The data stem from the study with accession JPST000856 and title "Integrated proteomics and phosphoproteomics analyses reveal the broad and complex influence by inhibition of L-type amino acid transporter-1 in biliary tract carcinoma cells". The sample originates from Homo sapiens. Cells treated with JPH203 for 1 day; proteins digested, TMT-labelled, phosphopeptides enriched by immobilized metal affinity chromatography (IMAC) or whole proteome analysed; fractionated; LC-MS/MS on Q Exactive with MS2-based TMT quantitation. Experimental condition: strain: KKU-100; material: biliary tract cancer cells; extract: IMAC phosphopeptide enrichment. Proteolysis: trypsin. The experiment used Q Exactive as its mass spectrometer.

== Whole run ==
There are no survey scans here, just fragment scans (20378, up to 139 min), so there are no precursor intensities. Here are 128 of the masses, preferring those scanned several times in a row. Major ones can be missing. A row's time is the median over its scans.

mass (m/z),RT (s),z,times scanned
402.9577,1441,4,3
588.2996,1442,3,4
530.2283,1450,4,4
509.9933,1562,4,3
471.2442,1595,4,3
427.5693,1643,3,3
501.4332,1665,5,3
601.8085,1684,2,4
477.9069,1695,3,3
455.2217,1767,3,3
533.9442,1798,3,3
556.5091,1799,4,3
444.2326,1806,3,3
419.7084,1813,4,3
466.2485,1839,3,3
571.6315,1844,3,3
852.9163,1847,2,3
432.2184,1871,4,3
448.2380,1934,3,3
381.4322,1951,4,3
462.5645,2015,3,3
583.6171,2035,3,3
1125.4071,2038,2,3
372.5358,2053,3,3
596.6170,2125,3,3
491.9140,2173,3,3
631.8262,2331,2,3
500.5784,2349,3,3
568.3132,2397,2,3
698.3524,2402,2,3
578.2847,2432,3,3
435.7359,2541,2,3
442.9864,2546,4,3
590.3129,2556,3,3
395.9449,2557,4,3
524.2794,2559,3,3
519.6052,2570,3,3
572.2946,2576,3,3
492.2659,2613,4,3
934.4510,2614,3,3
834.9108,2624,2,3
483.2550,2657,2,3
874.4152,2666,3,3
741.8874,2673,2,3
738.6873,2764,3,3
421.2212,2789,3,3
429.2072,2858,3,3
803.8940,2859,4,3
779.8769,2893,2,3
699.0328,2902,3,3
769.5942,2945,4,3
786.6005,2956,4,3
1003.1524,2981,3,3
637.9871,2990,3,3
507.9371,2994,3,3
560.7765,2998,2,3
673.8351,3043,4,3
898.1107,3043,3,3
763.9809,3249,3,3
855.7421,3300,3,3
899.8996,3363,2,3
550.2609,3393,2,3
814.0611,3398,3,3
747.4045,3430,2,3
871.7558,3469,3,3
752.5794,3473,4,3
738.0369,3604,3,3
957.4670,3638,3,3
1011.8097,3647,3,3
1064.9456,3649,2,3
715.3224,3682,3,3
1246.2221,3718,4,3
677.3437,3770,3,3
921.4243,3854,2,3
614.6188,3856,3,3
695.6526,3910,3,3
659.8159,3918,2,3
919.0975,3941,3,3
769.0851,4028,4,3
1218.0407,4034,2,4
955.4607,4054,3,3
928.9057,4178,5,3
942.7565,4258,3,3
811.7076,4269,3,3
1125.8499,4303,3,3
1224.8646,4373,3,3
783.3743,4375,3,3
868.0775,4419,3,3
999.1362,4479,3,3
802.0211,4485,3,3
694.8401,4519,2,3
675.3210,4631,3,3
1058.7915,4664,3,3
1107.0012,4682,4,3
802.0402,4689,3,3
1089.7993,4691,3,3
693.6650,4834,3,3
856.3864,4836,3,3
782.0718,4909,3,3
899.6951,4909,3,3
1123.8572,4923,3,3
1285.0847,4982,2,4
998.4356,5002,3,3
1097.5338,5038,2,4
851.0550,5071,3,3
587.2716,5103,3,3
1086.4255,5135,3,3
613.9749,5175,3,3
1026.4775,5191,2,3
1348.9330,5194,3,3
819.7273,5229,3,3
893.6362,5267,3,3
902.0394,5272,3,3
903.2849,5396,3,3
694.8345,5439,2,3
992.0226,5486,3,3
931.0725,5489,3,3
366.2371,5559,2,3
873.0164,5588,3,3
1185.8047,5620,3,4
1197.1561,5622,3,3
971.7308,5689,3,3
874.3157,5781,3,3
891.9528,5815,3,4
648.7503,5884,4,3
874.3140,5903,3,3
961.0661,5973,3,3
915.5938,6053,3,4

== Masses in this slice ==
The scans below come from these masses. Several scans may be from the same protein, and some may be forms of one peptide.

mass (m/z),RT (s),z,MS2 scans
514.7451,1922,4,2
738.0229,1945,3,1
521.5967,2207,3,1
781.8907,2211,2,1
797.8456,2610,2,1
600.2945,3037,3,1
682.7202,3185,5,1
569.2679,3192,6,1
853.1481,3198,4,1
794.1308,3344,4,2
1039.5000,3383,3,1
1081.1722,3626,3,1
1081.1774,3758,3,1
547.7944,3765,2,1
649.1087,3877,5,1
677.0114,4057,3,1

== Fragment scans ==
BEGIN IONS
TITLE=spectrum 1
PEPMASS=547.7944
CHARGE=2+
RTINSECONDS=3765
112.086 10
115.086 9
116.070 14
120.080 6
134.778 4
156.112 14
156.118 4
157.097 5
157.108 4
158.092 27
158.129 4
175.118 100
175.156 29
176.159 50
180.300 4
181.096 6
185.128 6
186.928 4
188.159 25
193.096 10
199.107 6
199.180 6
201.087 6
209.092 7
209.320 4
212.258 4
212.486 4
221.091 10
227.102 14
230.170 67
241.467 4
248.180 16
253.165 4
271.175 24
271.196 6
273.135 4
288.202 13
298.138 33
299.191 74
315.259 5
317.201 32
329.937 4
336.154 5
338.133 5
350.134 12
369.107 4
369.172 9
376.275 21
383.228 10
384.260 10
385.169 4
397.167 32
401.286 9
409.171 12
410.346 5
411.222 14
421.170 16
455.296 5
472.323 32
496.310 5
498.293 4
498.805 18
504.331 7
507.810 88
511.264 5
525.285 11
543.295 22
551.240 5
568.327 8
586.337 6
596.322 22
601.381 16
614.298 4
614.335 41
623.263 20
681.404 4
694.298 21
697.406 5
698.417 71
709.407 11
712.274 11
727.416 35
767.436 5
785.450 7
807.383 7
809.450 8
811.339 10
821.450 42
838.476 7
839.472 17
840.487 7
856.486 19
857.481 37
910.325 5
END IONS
Peak identities: 175.12 [y1 +R] | 288.20 [y2 +L] | 401.29 [y3 +L] | 472.32 [y4 +A] | 698.42 [y6 +PE] | 397.17 [b1 +(+229.16)-S(+79.97)] | 623.26 [b3 +PE] | 694.30 [b4 +A] | 807.38 [b5 +L] | 157.11 [y1-H2O] | 158.09 [y1-NH3] | 271.18 [y2-NH3] | 384.26 [y3-NH3] | 455.30 [y4-NH3] | 525.29 [b3-H3PO4] | 596.32 [b4-H3PO4] | 709.41 [b5-H3PO4] | 369.17 [a1] | 498.81 [precursor-H3PO4^2+] | 298.14 [PEA internal] | 411.22 [PEAL internal] | 112.09 [imm. R-NH3] | 230.17 [whole tag]
Hits: {"(+229.16)-S(+79.97)PEALLR": "55%", "(+229.16)-S(+79.97)EPALLR": "20%", "none of these": "25%"}

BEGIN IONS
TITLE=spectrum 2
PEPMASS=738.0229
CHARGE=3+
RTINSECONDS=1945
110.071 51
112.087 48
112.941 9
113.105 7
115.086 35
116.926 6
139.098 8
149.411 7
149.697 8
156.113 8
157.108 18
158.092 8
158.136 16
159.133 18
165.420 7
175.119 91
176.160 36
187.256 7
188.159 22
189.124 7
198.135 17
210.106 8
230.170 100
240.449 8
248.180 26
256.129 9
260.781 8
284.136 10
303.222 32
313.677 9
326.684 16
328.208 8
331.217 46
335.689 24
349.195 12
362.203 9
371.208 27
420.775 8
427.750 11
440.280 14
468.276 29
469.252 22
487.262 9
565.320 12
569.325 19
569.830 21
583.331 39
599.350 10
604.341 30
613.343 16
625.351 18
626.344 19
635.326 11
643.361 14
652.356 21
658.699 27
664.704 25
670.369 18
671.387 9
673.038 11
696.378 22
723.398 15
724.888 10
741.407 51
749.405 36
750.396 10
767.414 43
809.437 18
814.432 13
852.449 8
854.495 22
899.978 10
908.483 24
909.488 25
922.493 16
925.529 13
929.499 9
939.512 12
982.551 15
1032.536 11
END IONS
Peak identities: 175.12 [y1 +R] | 643.36 [y6] | 331.22 [b1 +(+229.16)-T] | 468.28 [b2 +H] | 569.33 [b3 +T] | 670.37 [b4 +T] | 335.69 [b4^2+] | 741.41 [b5 +A] | 371.21 [b5^2+] | 854.50 [b6 +L] | 427.75 [b6^2+] | 925.53 [b7 +A] | 982.55 [b8 +G] | 569.83 [b9^2+ +R] | 157.11 [y1-H2O] | 158.09 [y1-NH3] | 625.35 [y6-H2O] | 809.44 [y8-H3PO4] | 652.36 [b4-H2O] | 326.68 [b4-H2O^2+] | 723.40 [b5-H2O] | 362.20 [b5-H2O^2+] | 604.34 [b10-H3PO4^2+] | 303.22 [a1] | 440.28 [a2] | 256.13 [PAS internal] | 469.25 [PASGR internal] | 110.07 [imm. H] | 112.09 [imm. R-NH3] | 230.17 [whole tag]
Hits: {"(+229.16)-THTTALAGRS(+79.97)PS(+79.97)PASGRR": "85%", "(+229.16)-THTTALAGRS(+79.97)PSPAS(+79.97)GRR": "10%"}

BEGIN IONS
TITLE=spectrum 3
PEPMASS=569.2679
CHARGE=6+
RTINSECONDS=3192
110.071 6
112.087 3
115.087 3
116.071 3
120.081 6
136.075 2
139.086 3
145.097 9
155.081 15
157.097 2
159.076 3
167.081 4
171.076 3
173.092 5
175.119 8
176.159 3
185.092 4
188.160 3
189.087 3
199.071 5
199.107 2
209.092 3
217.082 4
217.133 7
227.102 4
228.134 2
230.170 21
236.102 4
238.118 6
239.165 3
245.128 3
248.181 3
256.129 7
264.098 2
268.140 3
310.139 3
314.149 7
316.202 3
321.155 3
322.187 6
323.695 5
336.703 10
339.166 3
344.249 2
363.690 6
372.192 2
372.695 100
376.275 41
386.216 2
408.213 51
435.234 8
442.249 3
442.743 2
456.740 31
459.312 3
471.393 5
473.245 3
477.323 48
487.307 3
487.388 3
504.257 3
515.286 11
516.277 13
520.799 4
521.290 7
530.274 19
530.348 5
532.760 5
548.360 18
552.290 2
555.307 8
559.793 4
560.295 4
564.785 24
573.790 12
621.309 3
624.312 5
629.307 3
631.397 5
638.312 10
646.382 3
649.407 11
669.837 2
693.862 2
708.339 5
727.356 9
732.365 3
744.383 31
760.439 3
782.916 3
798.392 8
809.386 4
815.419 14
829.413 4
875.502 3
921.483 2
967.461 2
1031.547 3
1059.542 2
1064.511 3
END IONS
Peak identities: 376.28 [y1 +K(+229.16)] | 477.32 [y2 +T] | 239.17 [y2^2+] | 548.36 [y3 +A] | 649.41 [y4 +T] | 875.50 [y6 +PE] | 504.26 [y11^3+] | 744.38 [b5] | 372.70 [b5^2+] | 815.42 [b6 +A] | 408.21 [b6^2+] | 456.74 [b7^2+ +P] | 1059.54 [b8 +F] | 530.27 [b8^2+] | 459.31 [y2-H2O] | 530.35 [y3-H2O] | 631.40 [y4-H2O] | 316.20 [y4-H2O^2+] | 760.44 [y5-H2O] | 1031.55 [y8-H3PO4] | 516.28 [y8-H3PO4^2+] | 555.31 [b3-NH3] | 727.36 [b5-NH3] | 363.69 [b5-H2O^2+] | 798.39 [b6-NH3] | 564.79 [b9-H3PO4^2+] | 629.31 [b10-H3PO4^2+] | 145.10 [TA-CO internal] | 155.08 [PG internal] | 157.10 [PS-CO internal] | 159.08 [GT internal] | 167.08 [PS-H2O internal] | 171.08 [TS-H2O internal] | 173.09 [TA internal] | 185.09 [PS internal] | 189.09 [TS internal] | 199.11 [EP-CO internal] | 209.09 [EP-H2O internal] | 217.13 [PF-CO internal] | 227.10 [EP internal] | 238.12 [PGT-H2O internal] | 245.13 [PF internal] | 256.13 [PGT internal] | 386.22 [TQR internal] | 473.25 [STQR internal] | 112.09 [imm. R-NH3] | 120.08 [imm. F] | 230.17 [whole tag]
Hits: {"(+229.16)-RGEGDAPFS(+79.97)EPGTTSTQRPSS(+79.97)PETATK(+229.16) with an M+1 precursor": "20%", "(+229.16)-RGEGDAPFS(+79.97)EPGTTS(+79.97)TQRPSSPETATK(+229.16) with an M+1 precursor": "10%", "(+229.16)-RGEGDAPFSEPGTTS(+79.97)TQRPSS(+79.97)PETATK(+229.16) with an M+1 precursor": "5%", "(+229.16)-RGEGDAPFS(+79.97)EPGTTSTQRPS(+79.97)SPETATK(+229.16) with an M+1 precursor": "5%", "none of these": "60%"}

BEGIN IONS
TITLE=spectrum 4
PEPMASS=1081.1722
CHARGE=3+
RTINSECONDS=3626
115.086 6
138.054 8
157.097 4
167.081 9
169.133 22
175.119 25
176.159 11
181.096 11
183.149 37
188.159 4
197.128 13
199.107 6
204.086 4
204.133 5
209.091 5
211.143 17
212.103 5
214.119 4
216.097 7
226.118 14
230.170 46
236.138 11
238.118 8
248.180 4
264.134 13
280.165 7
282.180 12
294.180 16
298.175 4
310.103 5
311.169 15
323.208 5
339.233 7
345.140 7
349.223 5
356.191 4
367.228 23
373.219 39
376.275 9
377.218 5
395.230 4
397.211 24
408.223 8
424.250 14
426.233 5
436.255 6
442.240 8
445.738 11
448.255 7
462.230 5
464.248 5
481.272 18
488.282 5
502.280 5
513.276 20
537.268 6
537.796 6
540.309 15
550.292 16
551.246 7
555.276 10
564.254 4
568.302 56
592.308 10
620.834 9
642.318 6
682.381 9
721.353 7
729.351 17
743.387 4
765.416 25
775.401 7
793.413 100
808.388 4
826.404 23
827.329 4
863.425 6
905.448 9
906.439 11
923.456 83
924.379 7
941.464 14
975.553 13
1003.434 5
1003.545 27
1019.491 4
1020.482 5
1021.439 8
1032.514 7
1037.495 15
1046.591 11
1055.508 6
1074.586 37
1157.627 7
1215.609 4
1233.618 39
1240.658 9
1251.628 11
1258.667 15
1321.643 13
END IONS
Peak identities: 175.12 [y1 +R] | 373.22 [y3 +PT] | 827.33 [y7] | 924.38 [y8 +P] | 1021.44 [y9 +P] | 367.23 [b1 +(+229.16)-H] | 424.25 [b2 +G] | 481.27 [b3 +G] | 568.30 [b4 +S] | 793.41 [b6 +PQ] | 397.21 [b6^2+] | 445.74 [b7^2+ +P] | 1003.55 [b8 +L] | 502.28 [b8^2+] | 1074.59 [b9 +A] | 537.80 [b9^2+] | 356.19 [y3-NH3] | 442.24 [y4-H3PO4] | 513.28 [y5-H3PO4] | 642.32 [y6-H3PO4] | 729.35 [y7-H3PO4] | 826.40 [y8-H3PO4] | 923.46 [y9-H3PO4] | 462.23 [y9-H3PO4^2+] | 1037.50 [y10-H3PO4] | 1233.62 [y12-H3PO4] | 550.29 [b4-H2O] | 775.40 [b6-H2O] | 1157.63 [b10-H2O] | 1258.67 [b11-H3PO4] | 339.23 [a1] | 540.31 [a4] | 765.42 [a6] | 975.55 [a8] | 1046.59 [a9] | 169.13 [PV-CO internal] | 181.10 [PT-H2O internal] | 183.15 [PL-CO internal] | 197.13 [PV internal] | 199.11 [PT internal] | 211.14 [PL internal] | 212.10 [NP internal] | 214.12 [VN internal] | 216.10 [SQ internal] | 226.12 [PQ internal] | 280.17 [PLS-H2O internal] | 282.18 [PLA internal] | 298.18 [PLS internal] | 311.17 [PVN internal] | 345.14 [SQE internal] | 408.22 [PVNP internal] | 426.23 [PLSQ internal] | 436.26 [PQPL internal] | 555.28 [PLSQE internal] | 592.31 [PVNPPS internal] | 230.17 [whole tag]
Hits: {"(+229.16)-HGGSPQPLATT(+79.97)PLSQEPVNPPSEAS(+79.97)PTR": "70%", "(+229.16)-HGGSPQPLATTPLS(+79.97)QEPVNPPSEAS(+79.97)PTR": "20%", "(+229.16)-HGGSPQPLAT(+79.97)TPLSQEPVNPPSEAS(+79.97)PTR": "10%"}

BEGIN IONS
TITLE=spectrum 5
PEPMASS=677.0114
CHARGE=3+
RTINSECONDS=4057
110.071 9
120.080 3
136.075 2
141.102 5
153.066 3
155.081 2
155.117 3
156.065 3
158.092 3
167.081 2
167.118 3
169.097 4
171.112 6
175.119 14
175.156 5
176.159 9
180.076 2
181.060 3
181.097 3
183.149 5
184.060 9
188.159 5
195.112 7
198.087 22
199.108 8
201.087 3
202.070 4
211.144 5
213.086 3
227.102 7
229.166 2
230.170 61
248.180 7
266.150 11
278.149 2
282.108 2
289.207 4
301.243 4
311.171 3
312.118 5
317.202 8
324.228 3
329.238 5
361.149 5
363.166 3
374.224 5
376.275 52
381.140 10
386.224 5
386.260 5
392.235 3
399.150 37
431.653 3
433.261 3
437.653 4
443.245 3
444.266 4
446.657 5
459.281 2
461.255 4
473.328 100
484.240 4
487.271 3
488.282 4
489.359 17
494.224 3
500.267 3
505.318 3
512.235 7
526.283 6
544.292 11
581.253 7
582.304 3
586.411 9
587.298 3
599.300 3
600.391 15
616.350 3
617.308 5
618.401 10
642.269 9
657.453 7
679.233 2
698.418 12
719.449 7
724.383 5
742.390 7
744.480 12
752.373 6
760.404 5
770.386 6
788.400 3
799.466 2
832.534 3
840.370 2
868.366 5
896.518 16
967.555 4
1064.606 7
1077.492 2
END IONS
Peak identities: 175.12 [y1 +R] | 488.28 [y4 +LAE] | 698.42 [y6 +PL] | 799.47 [y7 +T] | 896.52 [y8 +P] | 967.56 [y9 +A] | 1064.61 [y10 +P] | 317.20 [b1 +(+229.16)-S] | 642.27 [b4 +S(+79.97)TG] | 868.37 [b6 +PE] | 158.09 [y1-NH3] | 386.22 [b2-H3PO4] | 487.27 [b3-H3PO4] | 544.29 [b4-H3PO4] | 770.39 [b6-H3PO4] | 289.21 [a1] | 840.37 [a6] | 230.17 [whole tag]
Hits: {"(+229.16)-SS(+79.97)TGPEPPAPTPLLAER": "65%", "(+229.16)-SST(+79.97)GPEPPAPTPLLAER": "25%"}

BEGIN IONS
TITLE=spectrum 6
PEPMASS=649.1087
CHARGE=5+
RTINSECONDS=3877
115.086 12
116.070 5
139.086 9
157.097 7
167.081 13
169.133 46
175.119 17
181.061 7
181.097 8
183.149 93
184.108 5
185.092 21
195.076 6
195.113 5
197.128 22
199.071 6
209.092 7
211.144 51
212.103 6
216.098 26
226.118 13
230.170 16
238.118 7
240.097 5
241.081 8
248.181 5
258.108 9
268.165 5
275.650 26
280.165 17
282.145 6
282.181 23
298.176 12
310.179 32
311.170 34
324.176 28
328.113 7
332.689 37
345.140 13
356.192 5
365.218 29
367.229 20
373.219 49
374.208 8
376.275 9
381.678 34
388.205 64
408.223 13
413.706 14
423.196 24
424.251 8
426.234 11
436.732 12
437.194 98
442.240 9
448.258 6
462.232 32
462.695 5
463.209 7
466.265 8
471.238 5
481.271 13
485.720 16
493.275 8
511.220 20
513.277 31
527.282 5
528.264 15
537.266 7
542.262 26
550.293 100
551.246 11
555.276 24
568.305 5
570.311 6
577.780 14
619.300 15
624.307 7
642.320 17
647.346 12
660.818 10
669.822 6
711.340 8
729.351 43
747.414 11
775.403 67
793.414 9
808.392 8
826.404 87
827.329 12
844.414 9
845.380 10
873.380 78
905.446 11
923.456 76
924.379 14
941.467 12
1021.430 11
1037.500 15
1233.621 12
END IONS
Peak identities: 175.12 [y1 +R] | 373.22 [y3 +PT] | 827.33 [y7] | 924.38 [y8 +P] | 462.70 [y8^2+] | 1021.43 [y9 +P] | 511.22 [y9^2+] | 367.23 [b1 +(+229.16)-H] | 424.25 [b2 +G] | 481.27 [b3 +G] | 873.38 [b6 +S(+79.97)PQ] | 437.19 [b6^2+] | 485.72 [b7^2+ +P] | 542.26 [b8^2+ +L] | 577.78 [b9^2+ +A] | 356.19 [y3-NH3] | 442.24 [y4-H3PO4] | 513.28 [y5-H3PO4] | 642.32 [y6-H3PO4] | 729.35 [y7-H3PO4] | 826.40 [y8-H3PO4] | 413.71 [y8-H3PO4^2+] | 923.46 [y9-H3PO4] | 462.23 [y9-H3PO4^2+] | 1037.50 [y10-H3PO4] | 1233.62 [y12-H3PO4] | 550.29 [b4-H3PO4] | 275.65 [b4-H3PO4^2+] | 647.35 [b5-H3PO4] | 324.18 [b5-H3PO4^2+] | 775.40 [b6-H3PO4] | 388.21 [b6-H3PO4^2+] | 436.73 [b7-H3PO4^2+] | 493.28 [b8-H3PO4^2+] | 619.30 [b10-H2O^2+] | 669.82 [b11-H2O^2+] | 845.38 [a6] | 157.10 [PS-CO internal] | 167.08 [PS-H2O internal] | 169.13 [PV-CO internal] | 183.15 [PL-CO internal] | 184.11 [NP-CO internal] | 185.09 [PS internal] | 195.11 [PP internal] | 197.13 [PV internal] | 211.14 [PL internal] | 212.10 [NP internal] | 216.10 [SQ internal] | 226.12 [PQ internal] | 240.10 [QE-H2O internal] | 258.11 [QE internal] | 280.17 [PLS-H2O internal] | 282.15 [PPS internal] | 282.18 [PLA internal] | 298.18 [PLS internal] | 311.17 [PVN internal] | 345.14 [SQE internal] | 408.22 [PVNP internal] | 426.23 [PLSQ internal] | 555.28 [PLSQE internal] | 230.17 [whole tag]
Hits: {"(+229.16)-HGGS(+79.97)PQPLATTPLSQEPVNPPSEAS(+79.97)PTR": "99%"}

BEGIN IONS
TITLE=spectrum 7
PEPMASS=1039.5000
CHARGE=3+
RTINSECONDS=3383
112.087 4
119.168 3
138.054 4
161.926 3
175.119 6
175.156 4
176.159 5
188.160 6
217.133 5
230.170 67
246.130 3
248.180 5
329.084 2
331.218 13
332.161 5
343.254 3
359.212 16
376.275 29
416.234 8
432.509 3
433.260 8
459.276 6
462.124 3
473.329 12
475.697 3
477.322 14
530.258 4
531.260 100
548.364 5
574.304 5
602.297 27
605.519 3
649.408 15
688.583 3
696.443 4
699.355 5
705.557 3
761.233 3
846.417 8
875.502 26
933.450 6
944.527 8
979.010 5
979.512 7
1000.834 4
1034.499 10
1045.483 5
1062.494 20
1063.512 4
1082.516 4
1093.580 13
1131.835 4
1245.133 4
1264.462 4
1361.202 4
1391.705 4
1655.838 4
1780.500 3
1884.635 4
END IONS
Peak identities: 376.28 [y1 +K(+229.16)] | 477.32 [y2 +T] | 548.36 [y3 +A] | 649.41 [y4 +T] | 875.50 [y6 +PE] | 359.21 [b1 +(+229.16)-E] | 416.23 [b2 +G] | 531.26 [b3 +D] | 602.30 [b4 +A] | 699.36 [b5 +P] | 846.42 [b6 +F] | 933.45 [b7 +S] | 1062.49 [b8 +E] | 944.53 [y7-H3PO4] | 979.01 [y17-H3PO4^2+] | 331.22 [a1] | 574.30 [a4] | 1034.50 [a8] | 332.16 [PFS internal] | 112.09 [imm. R-NH3] | 230.17 [whole tag] | 979.51 [y17-H3PO4^2+ 13C]
Hits: {"(+229.16)-EGDAPFSEPGTTSTQRPSS(+79.97)PETATK(+229.16)": "90%"}

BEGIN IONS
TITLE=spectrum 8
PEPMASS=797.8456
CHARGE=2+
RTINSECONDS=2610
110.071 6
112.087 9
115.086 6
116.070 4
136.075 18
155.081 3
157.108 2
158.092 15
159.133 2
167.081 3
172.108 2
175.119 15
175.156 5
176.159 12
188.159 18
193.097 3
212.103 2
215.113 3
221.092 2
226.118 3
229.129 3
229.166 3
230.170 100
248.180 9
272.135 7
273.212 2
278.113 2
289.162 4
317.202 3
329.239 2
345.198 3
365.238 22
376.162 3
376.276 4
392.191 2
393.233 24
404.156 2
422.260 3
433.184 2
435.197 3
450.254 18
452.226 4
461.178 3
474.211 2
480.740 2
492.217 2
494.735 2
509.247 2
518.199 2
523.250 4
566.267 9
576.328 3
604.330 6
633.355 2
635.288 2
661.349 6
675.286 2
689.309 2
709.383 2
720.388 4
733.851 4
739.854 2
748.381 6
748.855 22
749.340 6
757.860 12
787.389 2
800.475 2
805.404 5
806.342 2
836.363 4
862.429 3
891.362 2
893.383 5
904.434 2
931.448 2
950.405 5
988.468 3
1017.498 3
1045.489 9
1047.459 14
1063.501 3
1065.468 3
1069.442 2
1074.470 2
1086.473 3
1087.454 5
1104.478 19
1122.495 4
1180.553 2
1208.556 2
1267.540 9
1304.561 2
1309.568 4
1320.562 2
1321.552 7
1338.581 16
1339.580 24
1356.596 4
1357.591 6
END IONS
Peak identities: 175.12 [y1 +R] | 289.16 [y3 +GG] | 452.23 [y4 +Y] | 509.25 [y5 +G] | 566.27 [y6 +G] | 393.23 [b1 +(+229.16)-Y] | 450.25 [b2 +G] | 604.33 [b4 +PG] | 661.35 [b5 +G] | 748.38 [b6 +S] | 805.40 [b7 +G] | 862.43 [b8 +G] | 157.11 [y1-H2O] | 158.09 [y1-NH3] | 215.11 [y2-NH3] | 272.14 [y3-NH3] | 435.20 [y4-NH3] | 492.22 [y5-NH3] | 635.29 [y7-H3PO4] | 836.36 [y10-H3PO4] | 893.38 [y11-H3PO4] | 950.41 [y12-H3PO4] | 1047.46 [y13-H3PO4] | 1104.48 [y14-H3PO4] | 787.39 [b7-H2O] | 931.45 [b9-H3PO4] | 988.47 [b10-H3PO4] | 1045.49 [b11-H3PO4] | 1208.56 [b12-H3PO4] | 365.24 [a1] | 422.26 [a2] | 633.36 [a5] | 720.39 [a6] | 748.86 [precursor-H3PO4^2+] | 155.08 [GP internal] | 193.10 [GY-CO internal] | 212.10 [GPG internal] | 221.09 [GY internal] | 278.11 [GGY internal] | 112.09 [imm. R-NH3] | 136.08 [imm. Y] | 230.17 [whole tag]
Hits: {"(+229.16)-YGPGGSGGS(+79.97)GGYGGR": "99%"}

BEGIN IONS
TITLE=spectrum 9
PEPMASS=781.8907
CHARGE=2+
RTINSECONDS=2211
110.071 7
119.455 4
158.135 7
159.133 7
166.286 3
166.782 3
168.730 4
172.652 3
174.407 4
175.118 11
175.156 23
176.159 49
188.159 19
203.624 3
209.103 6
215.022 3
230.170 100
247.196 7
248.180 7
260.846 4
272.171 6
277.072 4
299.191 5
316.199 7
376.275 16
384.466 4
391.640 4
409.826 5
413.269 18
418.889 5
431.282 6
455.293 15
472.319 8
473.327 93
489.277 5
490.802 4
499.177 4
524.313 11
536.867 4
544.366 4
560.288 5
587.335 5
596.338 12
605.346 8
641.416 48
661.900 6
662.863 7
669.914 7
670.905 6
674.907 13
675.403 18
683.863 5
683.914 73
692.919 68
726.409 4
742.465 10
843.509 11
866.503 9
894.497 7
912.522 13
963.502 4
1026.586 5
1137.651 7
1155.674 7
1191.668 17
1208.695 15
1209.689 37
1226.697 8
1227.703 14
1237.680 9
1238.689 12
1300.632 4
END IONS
Peak identities: 376.28 [y1 +K(+229.16)] | 473.33 [y2 +P] | 544.37 [y3 +A] | 641.42 [y4 +P] | 742.47 [y5 +T] | 843.51 [y6 +T] | 455.29 [b2-H3PO4] | 230.17 [whole tag]
Hits: {"(+229.16)-S(+79.97)RS(+79.97)TTPAPK(+229.16)": "85%", "(+229.16)-S(+79.97)RST(+79.97)TPAPK(+229.16)": "10%"}

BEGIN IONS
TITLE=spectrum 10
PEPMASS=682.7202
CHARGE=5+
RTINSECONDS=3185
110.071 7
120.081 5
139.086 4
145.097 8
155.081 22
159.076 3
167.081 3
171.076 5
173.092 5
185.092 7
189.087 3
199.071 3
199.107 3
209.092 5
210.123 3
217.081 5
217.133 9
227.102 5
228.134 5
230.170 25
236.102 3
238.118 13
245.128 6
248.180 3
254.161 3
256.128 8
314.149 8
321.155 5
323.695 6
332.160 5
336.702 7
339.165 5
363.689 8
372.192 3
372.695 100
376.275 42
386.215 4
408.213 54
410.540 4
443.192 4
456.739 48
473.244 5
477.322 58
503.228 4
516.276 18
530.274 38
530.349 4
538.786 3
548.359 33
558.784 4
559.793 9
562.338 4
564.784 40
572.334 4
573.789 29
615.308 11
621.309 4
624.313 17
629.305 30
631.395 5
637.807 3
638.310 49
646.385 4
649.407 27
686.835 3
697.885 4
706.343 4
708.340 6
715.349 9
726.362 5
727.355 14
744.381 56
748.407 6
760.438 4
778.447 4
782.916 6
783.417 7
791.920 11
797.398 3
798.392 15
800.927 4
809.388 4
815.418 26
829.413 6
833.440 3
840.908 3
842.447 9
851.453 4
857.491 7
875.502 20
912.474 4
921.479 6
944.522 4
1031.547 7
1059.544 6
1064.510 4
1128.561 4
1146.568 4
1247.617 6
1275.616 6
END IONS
Peak identities: 376.28 [y1 +K(+229.16)] | 477.32 [y2 +T] | 548.36 [y3 +A] | 649.41 [y4 +T] | 778.45 [y5 +E] | 875.50 [y6 +P] | 572.33 [b3 +(+229.16)-RGE] | 744.38 [b5 +GD] | 372.70 [b5^2+] | 815.42 [b6 +A] | 408.21 [b6^2+] | 912.47 [b7 +P] | 456.74 [b7^2+] | 1059.54 [b8 +F] | 530.27 [b8^2+] | 1146.57 [b9 +S] | 573.79 [b9^2+] | 1275.62 [b10 +E] | 638.31 [b10^2+] | 686.84 [b11^2+ +P] | 715.35 [b12^2+ +G] | 530.35 [y3-H2O] | 631.40 [y4-H2O] | 760.44 [y5-H2O] | 857.49 [y6-H2O] | 944.52 [y7-H3PO4] | 1031.55 [y8-H3PO4] | 516.28 [y8-H3PO4^2+] | 800.93 [y13-H3PO4^2+] | 840.91 [y13-H2O^2+] | 851.45 [y14-H3PO4^2+] | 727.36 [b5-NH3] | 363.69 [b5-H2O^2+] | 798.39 [b6-NH3] | 1128.56 [b9-H2O] | 564.78 [b9-H2O^2+] | 629.31 [b10-H2O^2+] | 706.34 [b12-H2O^2+] | 1247.62 [a10] | 145.10 [TA-CO internal] | 155.08 [PG internal] | 167.08 [PS-H2O internal] | 171.08 [TS-H2O internal] | 173.09 [TA internal] | 185.09 [PS internal] | 189.09 [TS internal] | 199.07 [SE-H2O internal] | 199.11 [EP-CO internal] | 209.09 [EP-H2O internal] | 217.08 [SE internal] | 217.13 [PF-CO internal] | 227.10 [EP internal] | 245.13 [PF internal] | 254.16 [RP internal] | 314.15 [PFS-H2O internal] | 332.16 [PFS internal] | 386.22 [TQR internal] | 473.24 [STQR internal] | 120.08 [imm. F] | 230.17 [whole tag]
Hits: {"(+229.16)-RGEGDAPFSEPGT(+79.97)TSTQRPSS(+79.97)PETATK(+229.16)": "30%", "(+229.16)-RGEGDAPFSEPGTT(+79.97)STQRPSS(+79.97)PETATK(+229.16)": "10%", "(+229.16)-RGEGDAPFSEPGTTST(+79.97)QRPSS(+79.97)PETATK(+229.16)": "10%", "(+229.16)-RGEGDAPFSEPGTTS(+79.97)TQRPSS(+79.97)PETATK(+229.16)": "10%", "none of these": "40%"}

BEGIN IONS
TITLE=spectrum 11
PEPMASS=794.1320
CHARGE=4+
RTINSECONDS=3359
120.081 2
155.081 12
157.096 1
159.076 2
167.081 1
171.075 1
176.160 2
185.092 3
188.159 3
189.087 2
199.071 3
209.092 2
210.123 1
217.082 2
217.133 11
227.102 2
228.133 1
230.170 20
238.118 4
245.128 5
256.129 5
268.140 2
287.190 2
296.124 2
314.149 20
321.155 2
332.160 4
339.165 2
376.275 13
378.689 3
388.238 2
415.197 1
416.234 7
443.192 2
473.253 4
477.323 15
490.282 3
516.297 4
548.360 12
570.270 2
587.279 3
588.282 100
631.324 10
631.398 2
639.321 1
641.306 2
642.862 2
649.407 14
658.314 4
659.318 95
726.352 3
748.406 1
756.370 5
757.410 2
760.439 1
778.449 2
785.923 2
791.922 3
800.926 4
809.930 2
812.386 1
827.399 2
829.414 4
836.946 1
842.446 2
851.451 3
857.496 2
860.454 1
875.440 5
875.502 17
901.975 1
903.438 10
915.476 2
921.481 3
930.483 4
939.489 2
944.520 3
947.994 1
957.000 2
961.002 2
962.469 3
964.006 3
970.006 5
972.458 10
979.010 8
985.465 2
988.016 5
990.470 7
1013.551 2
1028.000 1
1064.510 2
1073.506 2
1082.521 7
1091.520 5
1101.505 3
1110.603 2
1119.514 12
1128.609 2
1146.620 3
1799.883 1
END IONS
Relative to scan 7, this peptide measures about 57.02 Da heavier. The peaks in common include that scan's y1, y2, y3, y4 and y6. Shifted by that mass: that scan's b1 to 416.23 (b2 here), b2 to 473.25 (b3 here), b3 to 588.28 (b4 here), b4 to 659.32 (b5 here), b5 to 756.37 (b6 here).
Peak identities: 376.28 [y1 +K(+229.16)] | 477.32 [y2 +T] | 548.36 [y3 +A] | 649.41 [y4 +T] | 778.45 [y5 +E] | 875.50 [y6 +P] | 1799.88 [y14] | 1028.00 [y17^2+ +PGT] | 287.19 [b1 +(+229.16)-G] | 416.23 [b2 +E] | 473.25 [b3 +G] | 588.28 [b4 +D] | 659.32 [b5 +A] | 756.37 [b6 +P] | 903.44 [b7 +F] | 990.47 [b8 +S] | 1119.51 [b9 +E] | 631.40 [y4-H2O] | 760.44 [y5-H2O] | 857.50 [y6-H2O] | 944.52 [y7-H3PO4] | 1128.61 [y9-H3PO4] | 642.86 [y10-H3PO4^2+] | 757.41 [y12-H3PO4^2+] | 800.93 [y13-H3PO4^2+] | 851.45 [y14-H3PO4^2+] | 901.98 [y15-H3PO4^2+] | 930.48 [y16-H3PO4^2+] | 979.01 [y17-H3PO4^2+] | 570.27 [b4-H2O] | 641.31 [b5-H2O] | 972.46 [b8-H2O] | 1101.51 [b9-H2O] | 388.24 [a2] | 631.32 [a5] | 875.44 [a7] | 1091.52 [a9] | 155.08 [PG internal] | 157.10 [PS-CO internal] | 159.08 [GT internal] | 167.08 [PS-H2O internal] | 171.08 [TS-H2O internal] | 185.09 [PS internal] | 189.09 [TS internal] | 199.07 [SE-H2O internal] | 209.09 [EP-H2O internal] | 217.08 [SE internal] | 217.13 [PF-CO internal] | 227.10 [EP internal] | 238.12 [PGT-H2O internal] | 245.13 [PF internal] | 256.13 [PGT internal] | 314.15 [PFS-H2O internal] | 332.16 [PFS internal] | 120.08 [imm. F] | 230.17 [whole tag]
Hits: {"(+229.16)-GEGDAPFSEPGTTSTQRPSS(+79.97)PETATK(+229.16)": "65%", "(+229.16)-GEGDAPFSEPGTTST(+79.97)QRPSSPETATK(+229.16)": "20%", "(+229.16)-GEGDAPFSEPGTTSTQRPS(+79.97)SPETATK(+229.16)": "10%"}

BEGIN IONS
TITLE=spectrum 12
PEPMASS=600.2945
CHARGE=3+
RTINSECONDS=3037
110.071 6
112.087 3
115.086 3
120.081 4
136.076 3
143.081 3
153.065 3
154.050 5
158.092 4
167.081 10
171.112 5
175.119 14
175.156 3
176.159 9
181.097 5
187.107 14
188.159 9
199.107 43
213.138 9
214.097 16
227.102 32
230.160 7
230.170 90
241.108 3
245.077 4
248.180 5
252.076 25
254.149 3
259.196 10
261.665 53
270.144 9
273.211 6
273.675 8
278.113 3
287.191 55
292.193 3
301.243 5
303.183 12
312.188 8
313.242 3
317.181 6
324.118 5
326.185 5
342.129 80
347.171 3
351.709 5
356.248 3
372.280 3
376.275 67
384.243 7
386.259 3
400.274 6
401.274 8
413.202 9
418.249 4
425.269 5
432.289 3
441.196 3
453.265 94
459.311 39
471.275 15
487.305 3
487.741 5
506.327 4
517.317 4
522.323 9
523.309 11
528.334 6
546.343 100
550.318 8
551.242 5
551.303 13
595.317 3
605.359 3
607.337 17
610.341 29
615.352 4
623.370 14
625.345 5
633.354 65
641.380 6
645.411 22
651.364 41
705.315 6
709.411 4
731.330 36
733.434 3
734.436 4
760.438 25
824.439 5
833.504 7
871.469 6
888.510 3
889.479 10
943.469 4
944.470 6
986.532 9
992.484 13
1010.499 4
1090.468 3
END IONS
Peak identities: 376.28 [y1 +K(+229.16)] | 523.31 [y2 +M(+15.99)] | 610.34 [y3 +S] | 709.41 [y4 +V] | 824.44 [y5 +D] | 287.19 [b1 +(+229.16)-G] | 384.24 [b2 +P] | 551.24 [b3 +S(+79.97)] | 1090.47 [b8] | 459.31 [y2-CH4SO] | 546.34 [y3-CH4SO] | 645.41 [y4-CH4SO] | 760.44 [y5-CH4SO] | 889.48 [y6-CH4SO] | 986.53 [y7-CH4SO] | 453.27 [b3-H3PO4] | 550.32 [b4-H3PO4] | 651.36 [b5-H3PO4] | 731.33 [b5-H2O] | 992.48 [b8-H3PO4] | 259.20 [a1] | 356.25 [a2] | 324.12 [PED-H2O internal] | 342.13 [PED internal] | 441.20 [PEDV internal] | 230.17 [whole tag]
Hits: {"(+229.16)-GPS(+79.97)PTPEDVSM(+15.99)K(+229.16)": "80%", "(+229.16)-GPSPT(+79.97)PEDVSM(+15.99)K(+229.16)": "20%"}

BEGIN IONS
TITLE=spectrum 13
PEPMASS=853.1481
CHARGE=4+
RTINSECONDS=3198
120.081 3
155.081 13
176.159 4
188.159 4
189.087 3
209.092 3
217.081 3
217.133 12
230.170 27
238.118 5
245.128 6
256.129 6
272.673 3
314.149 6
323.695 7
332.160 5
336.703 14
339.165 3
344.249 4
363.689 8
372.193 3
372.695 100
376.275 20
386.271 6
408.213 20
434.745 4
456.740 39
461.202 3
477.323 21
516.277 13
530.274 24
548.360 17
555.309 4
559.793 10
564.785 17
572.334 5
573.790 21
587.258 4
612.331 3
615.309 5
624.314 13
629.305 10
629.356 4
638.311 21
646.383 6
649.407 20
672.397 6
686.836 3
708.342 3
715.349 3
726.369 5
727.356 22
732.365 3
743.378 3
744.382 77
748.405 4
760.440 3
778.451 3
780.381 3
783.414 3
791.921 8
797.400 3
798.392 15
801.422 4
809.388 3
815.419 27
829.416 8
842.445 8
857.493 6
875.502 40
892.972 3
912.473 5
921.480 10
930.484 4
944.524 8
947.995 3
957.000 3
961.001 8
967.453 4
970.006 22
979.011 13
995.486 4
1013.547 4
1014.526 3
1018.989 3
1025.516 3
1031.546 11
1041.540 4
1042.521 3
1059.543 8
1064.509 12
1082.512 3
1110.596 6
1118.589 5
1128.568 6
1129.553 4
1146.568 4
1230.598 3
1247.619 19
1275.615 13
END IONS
Peak identities: 376.28 [y1 +K(+229.16)] | 477.32 [y2 +T] | 548.36 [y3 +A] | 649.41 [y4 +T] | 778.45 [y5 +E] | 875.50 [y6 +P] | 386.27 [b1 +(+229.16)-R] | 572.33 [b3 +GE] | 629.36 [b4 +G] | 744.38 [b5 +D] | 372.70 [b5^2+] | 815.42 [b6 +A] | 408.21 [b6^2+] | 912.47 [b7 +P] | 456.74 [b7^2+] | 1059.54 [b8 +F] | 530.27 [b8^2+] | 1146.57 [b9 +S] | 573.79 [b9^2+] | 1275.62 [b10 +E] | 638.31 [b10^2+] | 686.84 [b11^2+ +P] | 715.35 [b12^2+ +G] | 760.44 [y5-H2O] | 857.49 [y6-H2O] | 944.52 [y7-H3PO4] | 1031.55 [y8-H3PO4] | 516.28 [y8-H3PO4^2+] | 1018.99 [y17-H3PO4^2+] | 555.31 [b3-NH3] | 612.33 [b4-NH3] | 726.37 [b5-H2O] | 727.36 [b5-NH3] | 363.69 [b5-H2O^2+] | 798.39 [b6-NH3] | 1041.54 [b8-H2O] | 1128.57 [b9-H2O] | 564.79 [b9-H2O^2+] | 629.31 [b10-H2O^2+] | 1247.62 [a10] | 155.08 [PG internal] | 189.09 [SE-CO internal] | 217.08 [SE internal] | 217.13 [PF-CO internal] | 238.12 [PGT-H2O internal] | 245.13 [PF internal] | 256.13 [PGT internal] | 314.15 [PFS-H2O internal] | 332.16 [PFS internal] | 461.20 [PFSE internal] | 120.08 [imm. F] | 230.17 [whole tag]
Hits: {"(+229.16)-RGEGDAPFSEPGTTS(+79.97)TQRPSS(+79.97)PETATK(+229.16)": "25%", "(+229.16)-RGEGDAPFSEPGTT(+79.97)STQRPSS(+79.97)PETATK(+229.16)": "20%", "(+229.16)-RGEGDAPFSEPGTTST(+79.97)QRPSS(+79.97)PETATK(+229.16)": "15%", "(+229.16)-RGEGDAPFSEPGT(+79.97)TSTQRPSS(+79.97)PETATK(+229.16)": "15%", "none of these": "25%"}

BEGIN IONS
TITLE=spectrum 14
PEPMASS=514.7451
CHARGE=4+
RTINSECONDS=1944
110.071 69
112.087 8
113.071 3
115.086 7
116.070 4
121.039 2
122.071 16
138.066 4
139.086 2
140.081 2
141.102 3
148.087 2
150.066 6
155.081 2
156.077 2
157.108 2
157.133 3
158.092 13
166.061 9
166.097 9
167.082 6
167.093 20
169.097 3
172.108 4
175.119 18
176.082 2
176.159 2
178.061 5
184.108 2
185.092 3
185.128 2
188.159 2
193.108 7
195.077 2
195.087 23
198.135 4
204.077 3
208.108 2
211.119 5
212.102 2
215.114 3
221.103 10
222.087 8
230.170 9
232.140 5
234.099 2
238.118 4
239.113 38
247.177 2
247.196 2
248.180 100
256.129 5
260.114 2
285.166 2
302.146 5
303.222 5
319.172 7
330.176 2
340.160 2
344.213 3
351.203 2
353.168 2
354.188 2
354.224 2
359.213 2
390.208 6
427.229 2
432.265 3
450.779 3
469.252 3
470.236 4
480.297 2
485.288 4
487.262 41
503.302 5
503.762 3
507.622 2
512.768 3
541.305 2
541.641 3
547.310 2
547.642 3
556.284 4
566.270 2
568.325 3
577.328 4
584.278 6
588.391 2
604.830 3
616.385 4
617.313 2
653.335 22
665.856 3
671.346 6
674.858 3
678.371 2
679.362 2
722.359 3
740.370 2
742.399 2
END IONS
Peak identities: 175.12 [y1 +R] | 232.14 [y2 +G] | 319.17 [y3 +S] | 390.21 [y4 +A] | 487.26 [y5 +P] | 671.35 [y7 +PS] | 157.11 [y1-H2O] | 158.09 [y1-NH3] | 215.11 [y2-NH3] | 302.15 [y3-NH3] | 469.25 [y5-H2O] | 470.24 [y5-NH3] | 556.28 [y6-H2O] | 653.34 [y7-H2O] | 740.37 [y8-H3PO4] | 512.77 [y11-H3PO4^2+] | 604.83 [y13-H3PO4^2+] | 238.12 [SPA-H2O internal] | 256.13 [SPA internal] | 285.17 [AGR internal] | 340.16 [HTT internal] | 110.07 [imm. H] | 112.09 [imm. R-NH3] | 230.17 [whole tag]
Hits: {"(+229.16)-T(+79.97)HTTALAGRS(+79.97)PSPASGR": "60%", "(+229.16)-THTT(+79.97)ALAGRS(+79.97)PSPASGR": "20%", "(+229.16)-THT(+79.97)TALAGRS(+79.97)PSPASGR": "10%"}

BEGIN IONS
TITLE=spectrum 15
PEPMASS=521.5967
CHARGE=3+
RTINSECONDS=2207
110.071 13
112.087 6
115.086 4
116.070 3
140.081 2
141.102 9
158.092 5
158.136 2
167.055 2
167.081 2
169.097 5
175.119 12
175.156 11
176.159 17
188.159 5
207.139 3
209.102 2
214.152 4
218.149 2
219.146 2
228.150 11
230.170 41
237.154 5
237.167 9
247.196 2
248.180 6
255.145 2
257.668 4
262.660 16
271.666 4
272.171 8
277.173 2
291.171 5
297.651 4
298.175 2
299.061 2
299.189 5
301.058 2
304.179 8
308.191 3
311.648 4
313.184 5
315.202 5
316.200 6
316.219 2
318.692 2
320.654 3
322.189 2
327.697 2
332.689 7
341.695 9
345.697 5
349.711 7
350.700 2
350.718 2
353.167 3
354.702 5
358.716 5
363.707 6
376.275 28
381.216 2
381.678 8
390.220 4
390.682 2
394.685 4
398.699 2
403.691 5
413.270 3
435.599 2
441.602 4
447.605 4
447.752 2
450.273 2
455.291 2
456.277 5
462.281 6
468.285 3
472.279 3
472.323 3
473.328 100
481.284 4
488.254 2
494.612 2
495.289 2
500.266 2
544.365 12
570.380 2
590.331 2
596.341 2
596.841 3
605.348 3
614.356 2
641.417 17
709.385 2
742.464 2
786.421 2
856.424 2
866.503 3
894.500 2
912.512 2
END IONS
Peak identities: 376.28 [y1 +K(+229.16)] | 473.33 [y2 +P] | 237.17 [y2^2+] | 544.37 [y3 +A] | 641.42 [y4 +P] | 237.15 [b2^2+ +(+229.16)-SR] | 320.65 [b3^2+ +S(+79.97)] | 455.29 [b2-H2O] | 456.28 [b2-NH3] | 228.15 [b2-H2O^2+] | 271.67 [b3-H3PO4^2+] | 311.65 [b3-H2O^2+] | 322.19 [b4-H3PO4^2+] | 112.09 [imm. R-NH3] | 230.17 [whole tag]
Hits: {"(+229.16)-SRS(+79.97)TT(+79.97)PAPK(+229.16)": "35%", "(+229.16)-S(+79.97)RSTT(+79.97)PAPK(+229.16)": "25%", "(+229.16)-SRS(+79.97)T(+79.97)TPAPK(+229.16)": "20%", "(+229.16)-S(+79.97)RST(+79.97)TPAPK(+229.16)": "10%"}

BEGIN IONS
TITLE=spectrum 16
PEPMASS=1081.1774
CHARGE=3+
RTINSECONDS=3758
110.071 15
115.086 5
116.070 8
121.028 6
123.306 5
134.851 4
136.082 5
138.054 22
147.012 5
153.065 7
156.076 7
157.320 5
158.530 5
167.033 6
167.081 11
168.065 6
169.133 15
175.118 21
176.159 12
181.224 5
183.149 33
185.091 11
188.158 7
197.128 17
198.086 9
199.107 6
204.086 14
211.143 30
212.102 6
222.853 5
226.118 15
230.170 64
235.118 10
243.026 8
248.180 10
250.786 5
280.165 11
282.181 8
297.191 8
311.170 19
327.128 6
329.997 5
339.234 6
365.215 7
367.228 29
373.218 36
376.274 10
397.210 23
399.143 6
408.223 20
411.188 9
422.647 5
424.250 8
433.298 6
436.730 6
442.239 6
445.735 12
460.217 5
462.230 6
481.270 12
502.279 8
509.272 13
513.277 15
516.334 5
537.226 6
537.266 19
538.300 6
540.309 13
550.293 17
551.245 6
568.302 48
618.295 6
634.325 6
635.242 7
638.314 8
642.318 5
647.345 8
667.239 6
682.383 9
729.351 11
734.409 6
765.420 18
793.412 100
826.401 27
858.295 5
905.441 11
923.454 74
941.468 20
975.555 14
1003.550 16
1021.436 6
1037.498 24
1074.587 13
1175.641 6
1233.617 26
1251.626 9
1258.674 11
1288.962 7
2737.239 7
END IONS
Same neutral mass as scan 6, in a different charge state, but 2 min earlier. A modification may sit on another residue here, which would move the fragments between the two sites. The peaks in common include scan 6's b1, b2, b3, y1, y3 and y9.
Peak identities: 175.12 [y1 +R] | 373.22 [y3 +PT] | 1021.44 [y9] | 367.23 [b1 +(+229.16)-H] | 424.25 [b2 +G] | 481.27 [b3 +G] | 568.30 [b4 +S] | 793.41 [b6 +PQ] | 397.21 [b6^2+] | 445.74 [b7^2+ +P] | 1003.55 [b8 +L] | 502.28 [b8^2+] | 1074.59 [b9 +A] | 1175.64 [b10 +T] | 1251.63 [b22^2+] | 442.24 [y4-H3PO4] | 513.28 [y5-H3PO4] | 642.32 [y6-H3PO4] | 729.35 [y7-H3PO4] | 826.40 [y8-H3PO4] | 923.45 [y9-H3PO4] | 462.23 [y9-H3PO4^2+] | 1037.50 [y10-H3PO4] | 1233.62 [y12-H3PO4] | 550.29 [b4-H2O] | 647.35 [b5-H2O] | 436.73 [b7-H2O^2+] | 1258.67 [b11-H3PO4] | 339.23 [a1] | 540.31 [a4] | 765.42 [a6] | 975.56 [a8] | 167.08 [SP-H2O internal] | 169.13 [PV-CO internal] | 183.15 [PL-CO internal] | 185.09 [SP internal] | 197.13 [PV internal] | 199.11 [PT internal] | 211.14 [PL internal] | 212.10 [NP internal] | 226.12 [PQ internal] | 282.18 [PLA internal] | 311.17 [PVN internal] | 408.22 [PVNP internal] | 411.19 [PPSE internal] | 110.07 [imm. H] | 230.17 [whole tag]
Hits: {"(+229.16)-HGGSPQPLATT(+79.97)PLSQEPVNPPSEAS(+79.97)PTR": "70%", "(+229.16)-HGGSPQPLATTPLS(+79.97)QEPVNPPSEAS(+79.97)PTR": "25%"}

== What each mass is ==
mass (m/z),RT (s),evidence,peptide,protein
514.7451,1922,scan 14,(+229.16)-T(+79.97)HTTALAGRS(+79.97)PSPASGR (site uncertain),SRRM2
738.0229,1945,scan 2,(+229.16)-THTTALAGRS(+79.97)PS(+79.97)PASGRR (site uncertain),SRRM2
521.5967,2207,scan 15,(+229.16)-SRS(+79.97)TT(+79.97)PAPK(+229.16) (site uncertain),SRRM2
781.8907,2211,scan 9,(+229.16)-S(+79.97)RS(+79.97)TTPAPK(+229.16) (site uncertain),SRRM2
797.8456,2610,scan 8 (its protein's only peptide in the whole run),(+229.16)-YGPGGSGGS(+79.97)GGYGGR,HNRNPA2B1 (rests on one peptide)
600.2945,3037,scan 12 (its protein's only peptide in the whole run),(+229.16)-GPS(+79.97)PTPEDVSM(+15.99)K(+229.16) (site uncertain),CCNB2 (rests on one peptide)
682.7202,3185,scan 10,(+229.16)-RGEGDAPFSEPGT(+79.97)TSTQRPSS(+79.97)PETATK(+229.16) (only a guess),"SRRM2, if the peptide is right"
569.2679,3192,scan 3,(+229.16)-RGEGDAPFS(+79.97)EPGTTSTQRPSS(+79.97)PETATK(+229.16) with an M+1 precursor (only a guess),"SRRM2, if the peptide is right"
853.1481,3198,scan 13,(+229.16)-RGEGDAPFSEPGTTS(+79.97)TQRPSS(+79.97)PETATK(+229.16) (only a guess),"SRRM2, if the peptide is right"
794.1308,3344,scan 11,(+229.16)-GEGDAPFSEPGTTSTQRPSS(+79.97)PETATK(+229.16) (site uncertain),SRRM2
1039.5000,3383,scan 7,(+229.16)-EGDAPFSEPGTTSTQRPSS(+79.97)PETATK(+229.16),SRRM2
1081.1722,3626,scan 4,(+229.16)-HGGSPQPLATT(+79.97)PLSQEPVNPPSEAS(+79.97)PTR (site uncertain),SRRM2
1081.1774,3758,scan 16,(+229.16)-HGGSPQPLATT(+79.97)PLSQEPVNPPSEAS(+79.97)PTR (site uncertain),SRRM2
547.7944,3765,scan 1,(+229.16)-S(+79.97)PEALLR (uncertain),-
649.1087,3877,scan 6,(+229.16)-HGGS(+79.97)PQPLATTPLSQEPVNPPSEAS(+79.97)PTR,SRRM2
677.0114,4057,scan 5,(+229.16)-SS(+79.97)TGPEPPAPTPLLAER (site uncertain),SRRM2

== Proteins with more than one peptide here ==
- Scans 2, 4, 5, 6, 7, 9, 11, 14, 15 and 16: 7 peptides of Serine/arginine repetitive matrix protein 2 (SRRM2, Q9UQ35). These scans cover residues 248-256, 286-329 and 357-401 of its 2752 residues. Scans 3, 10 and 13 may belong here too.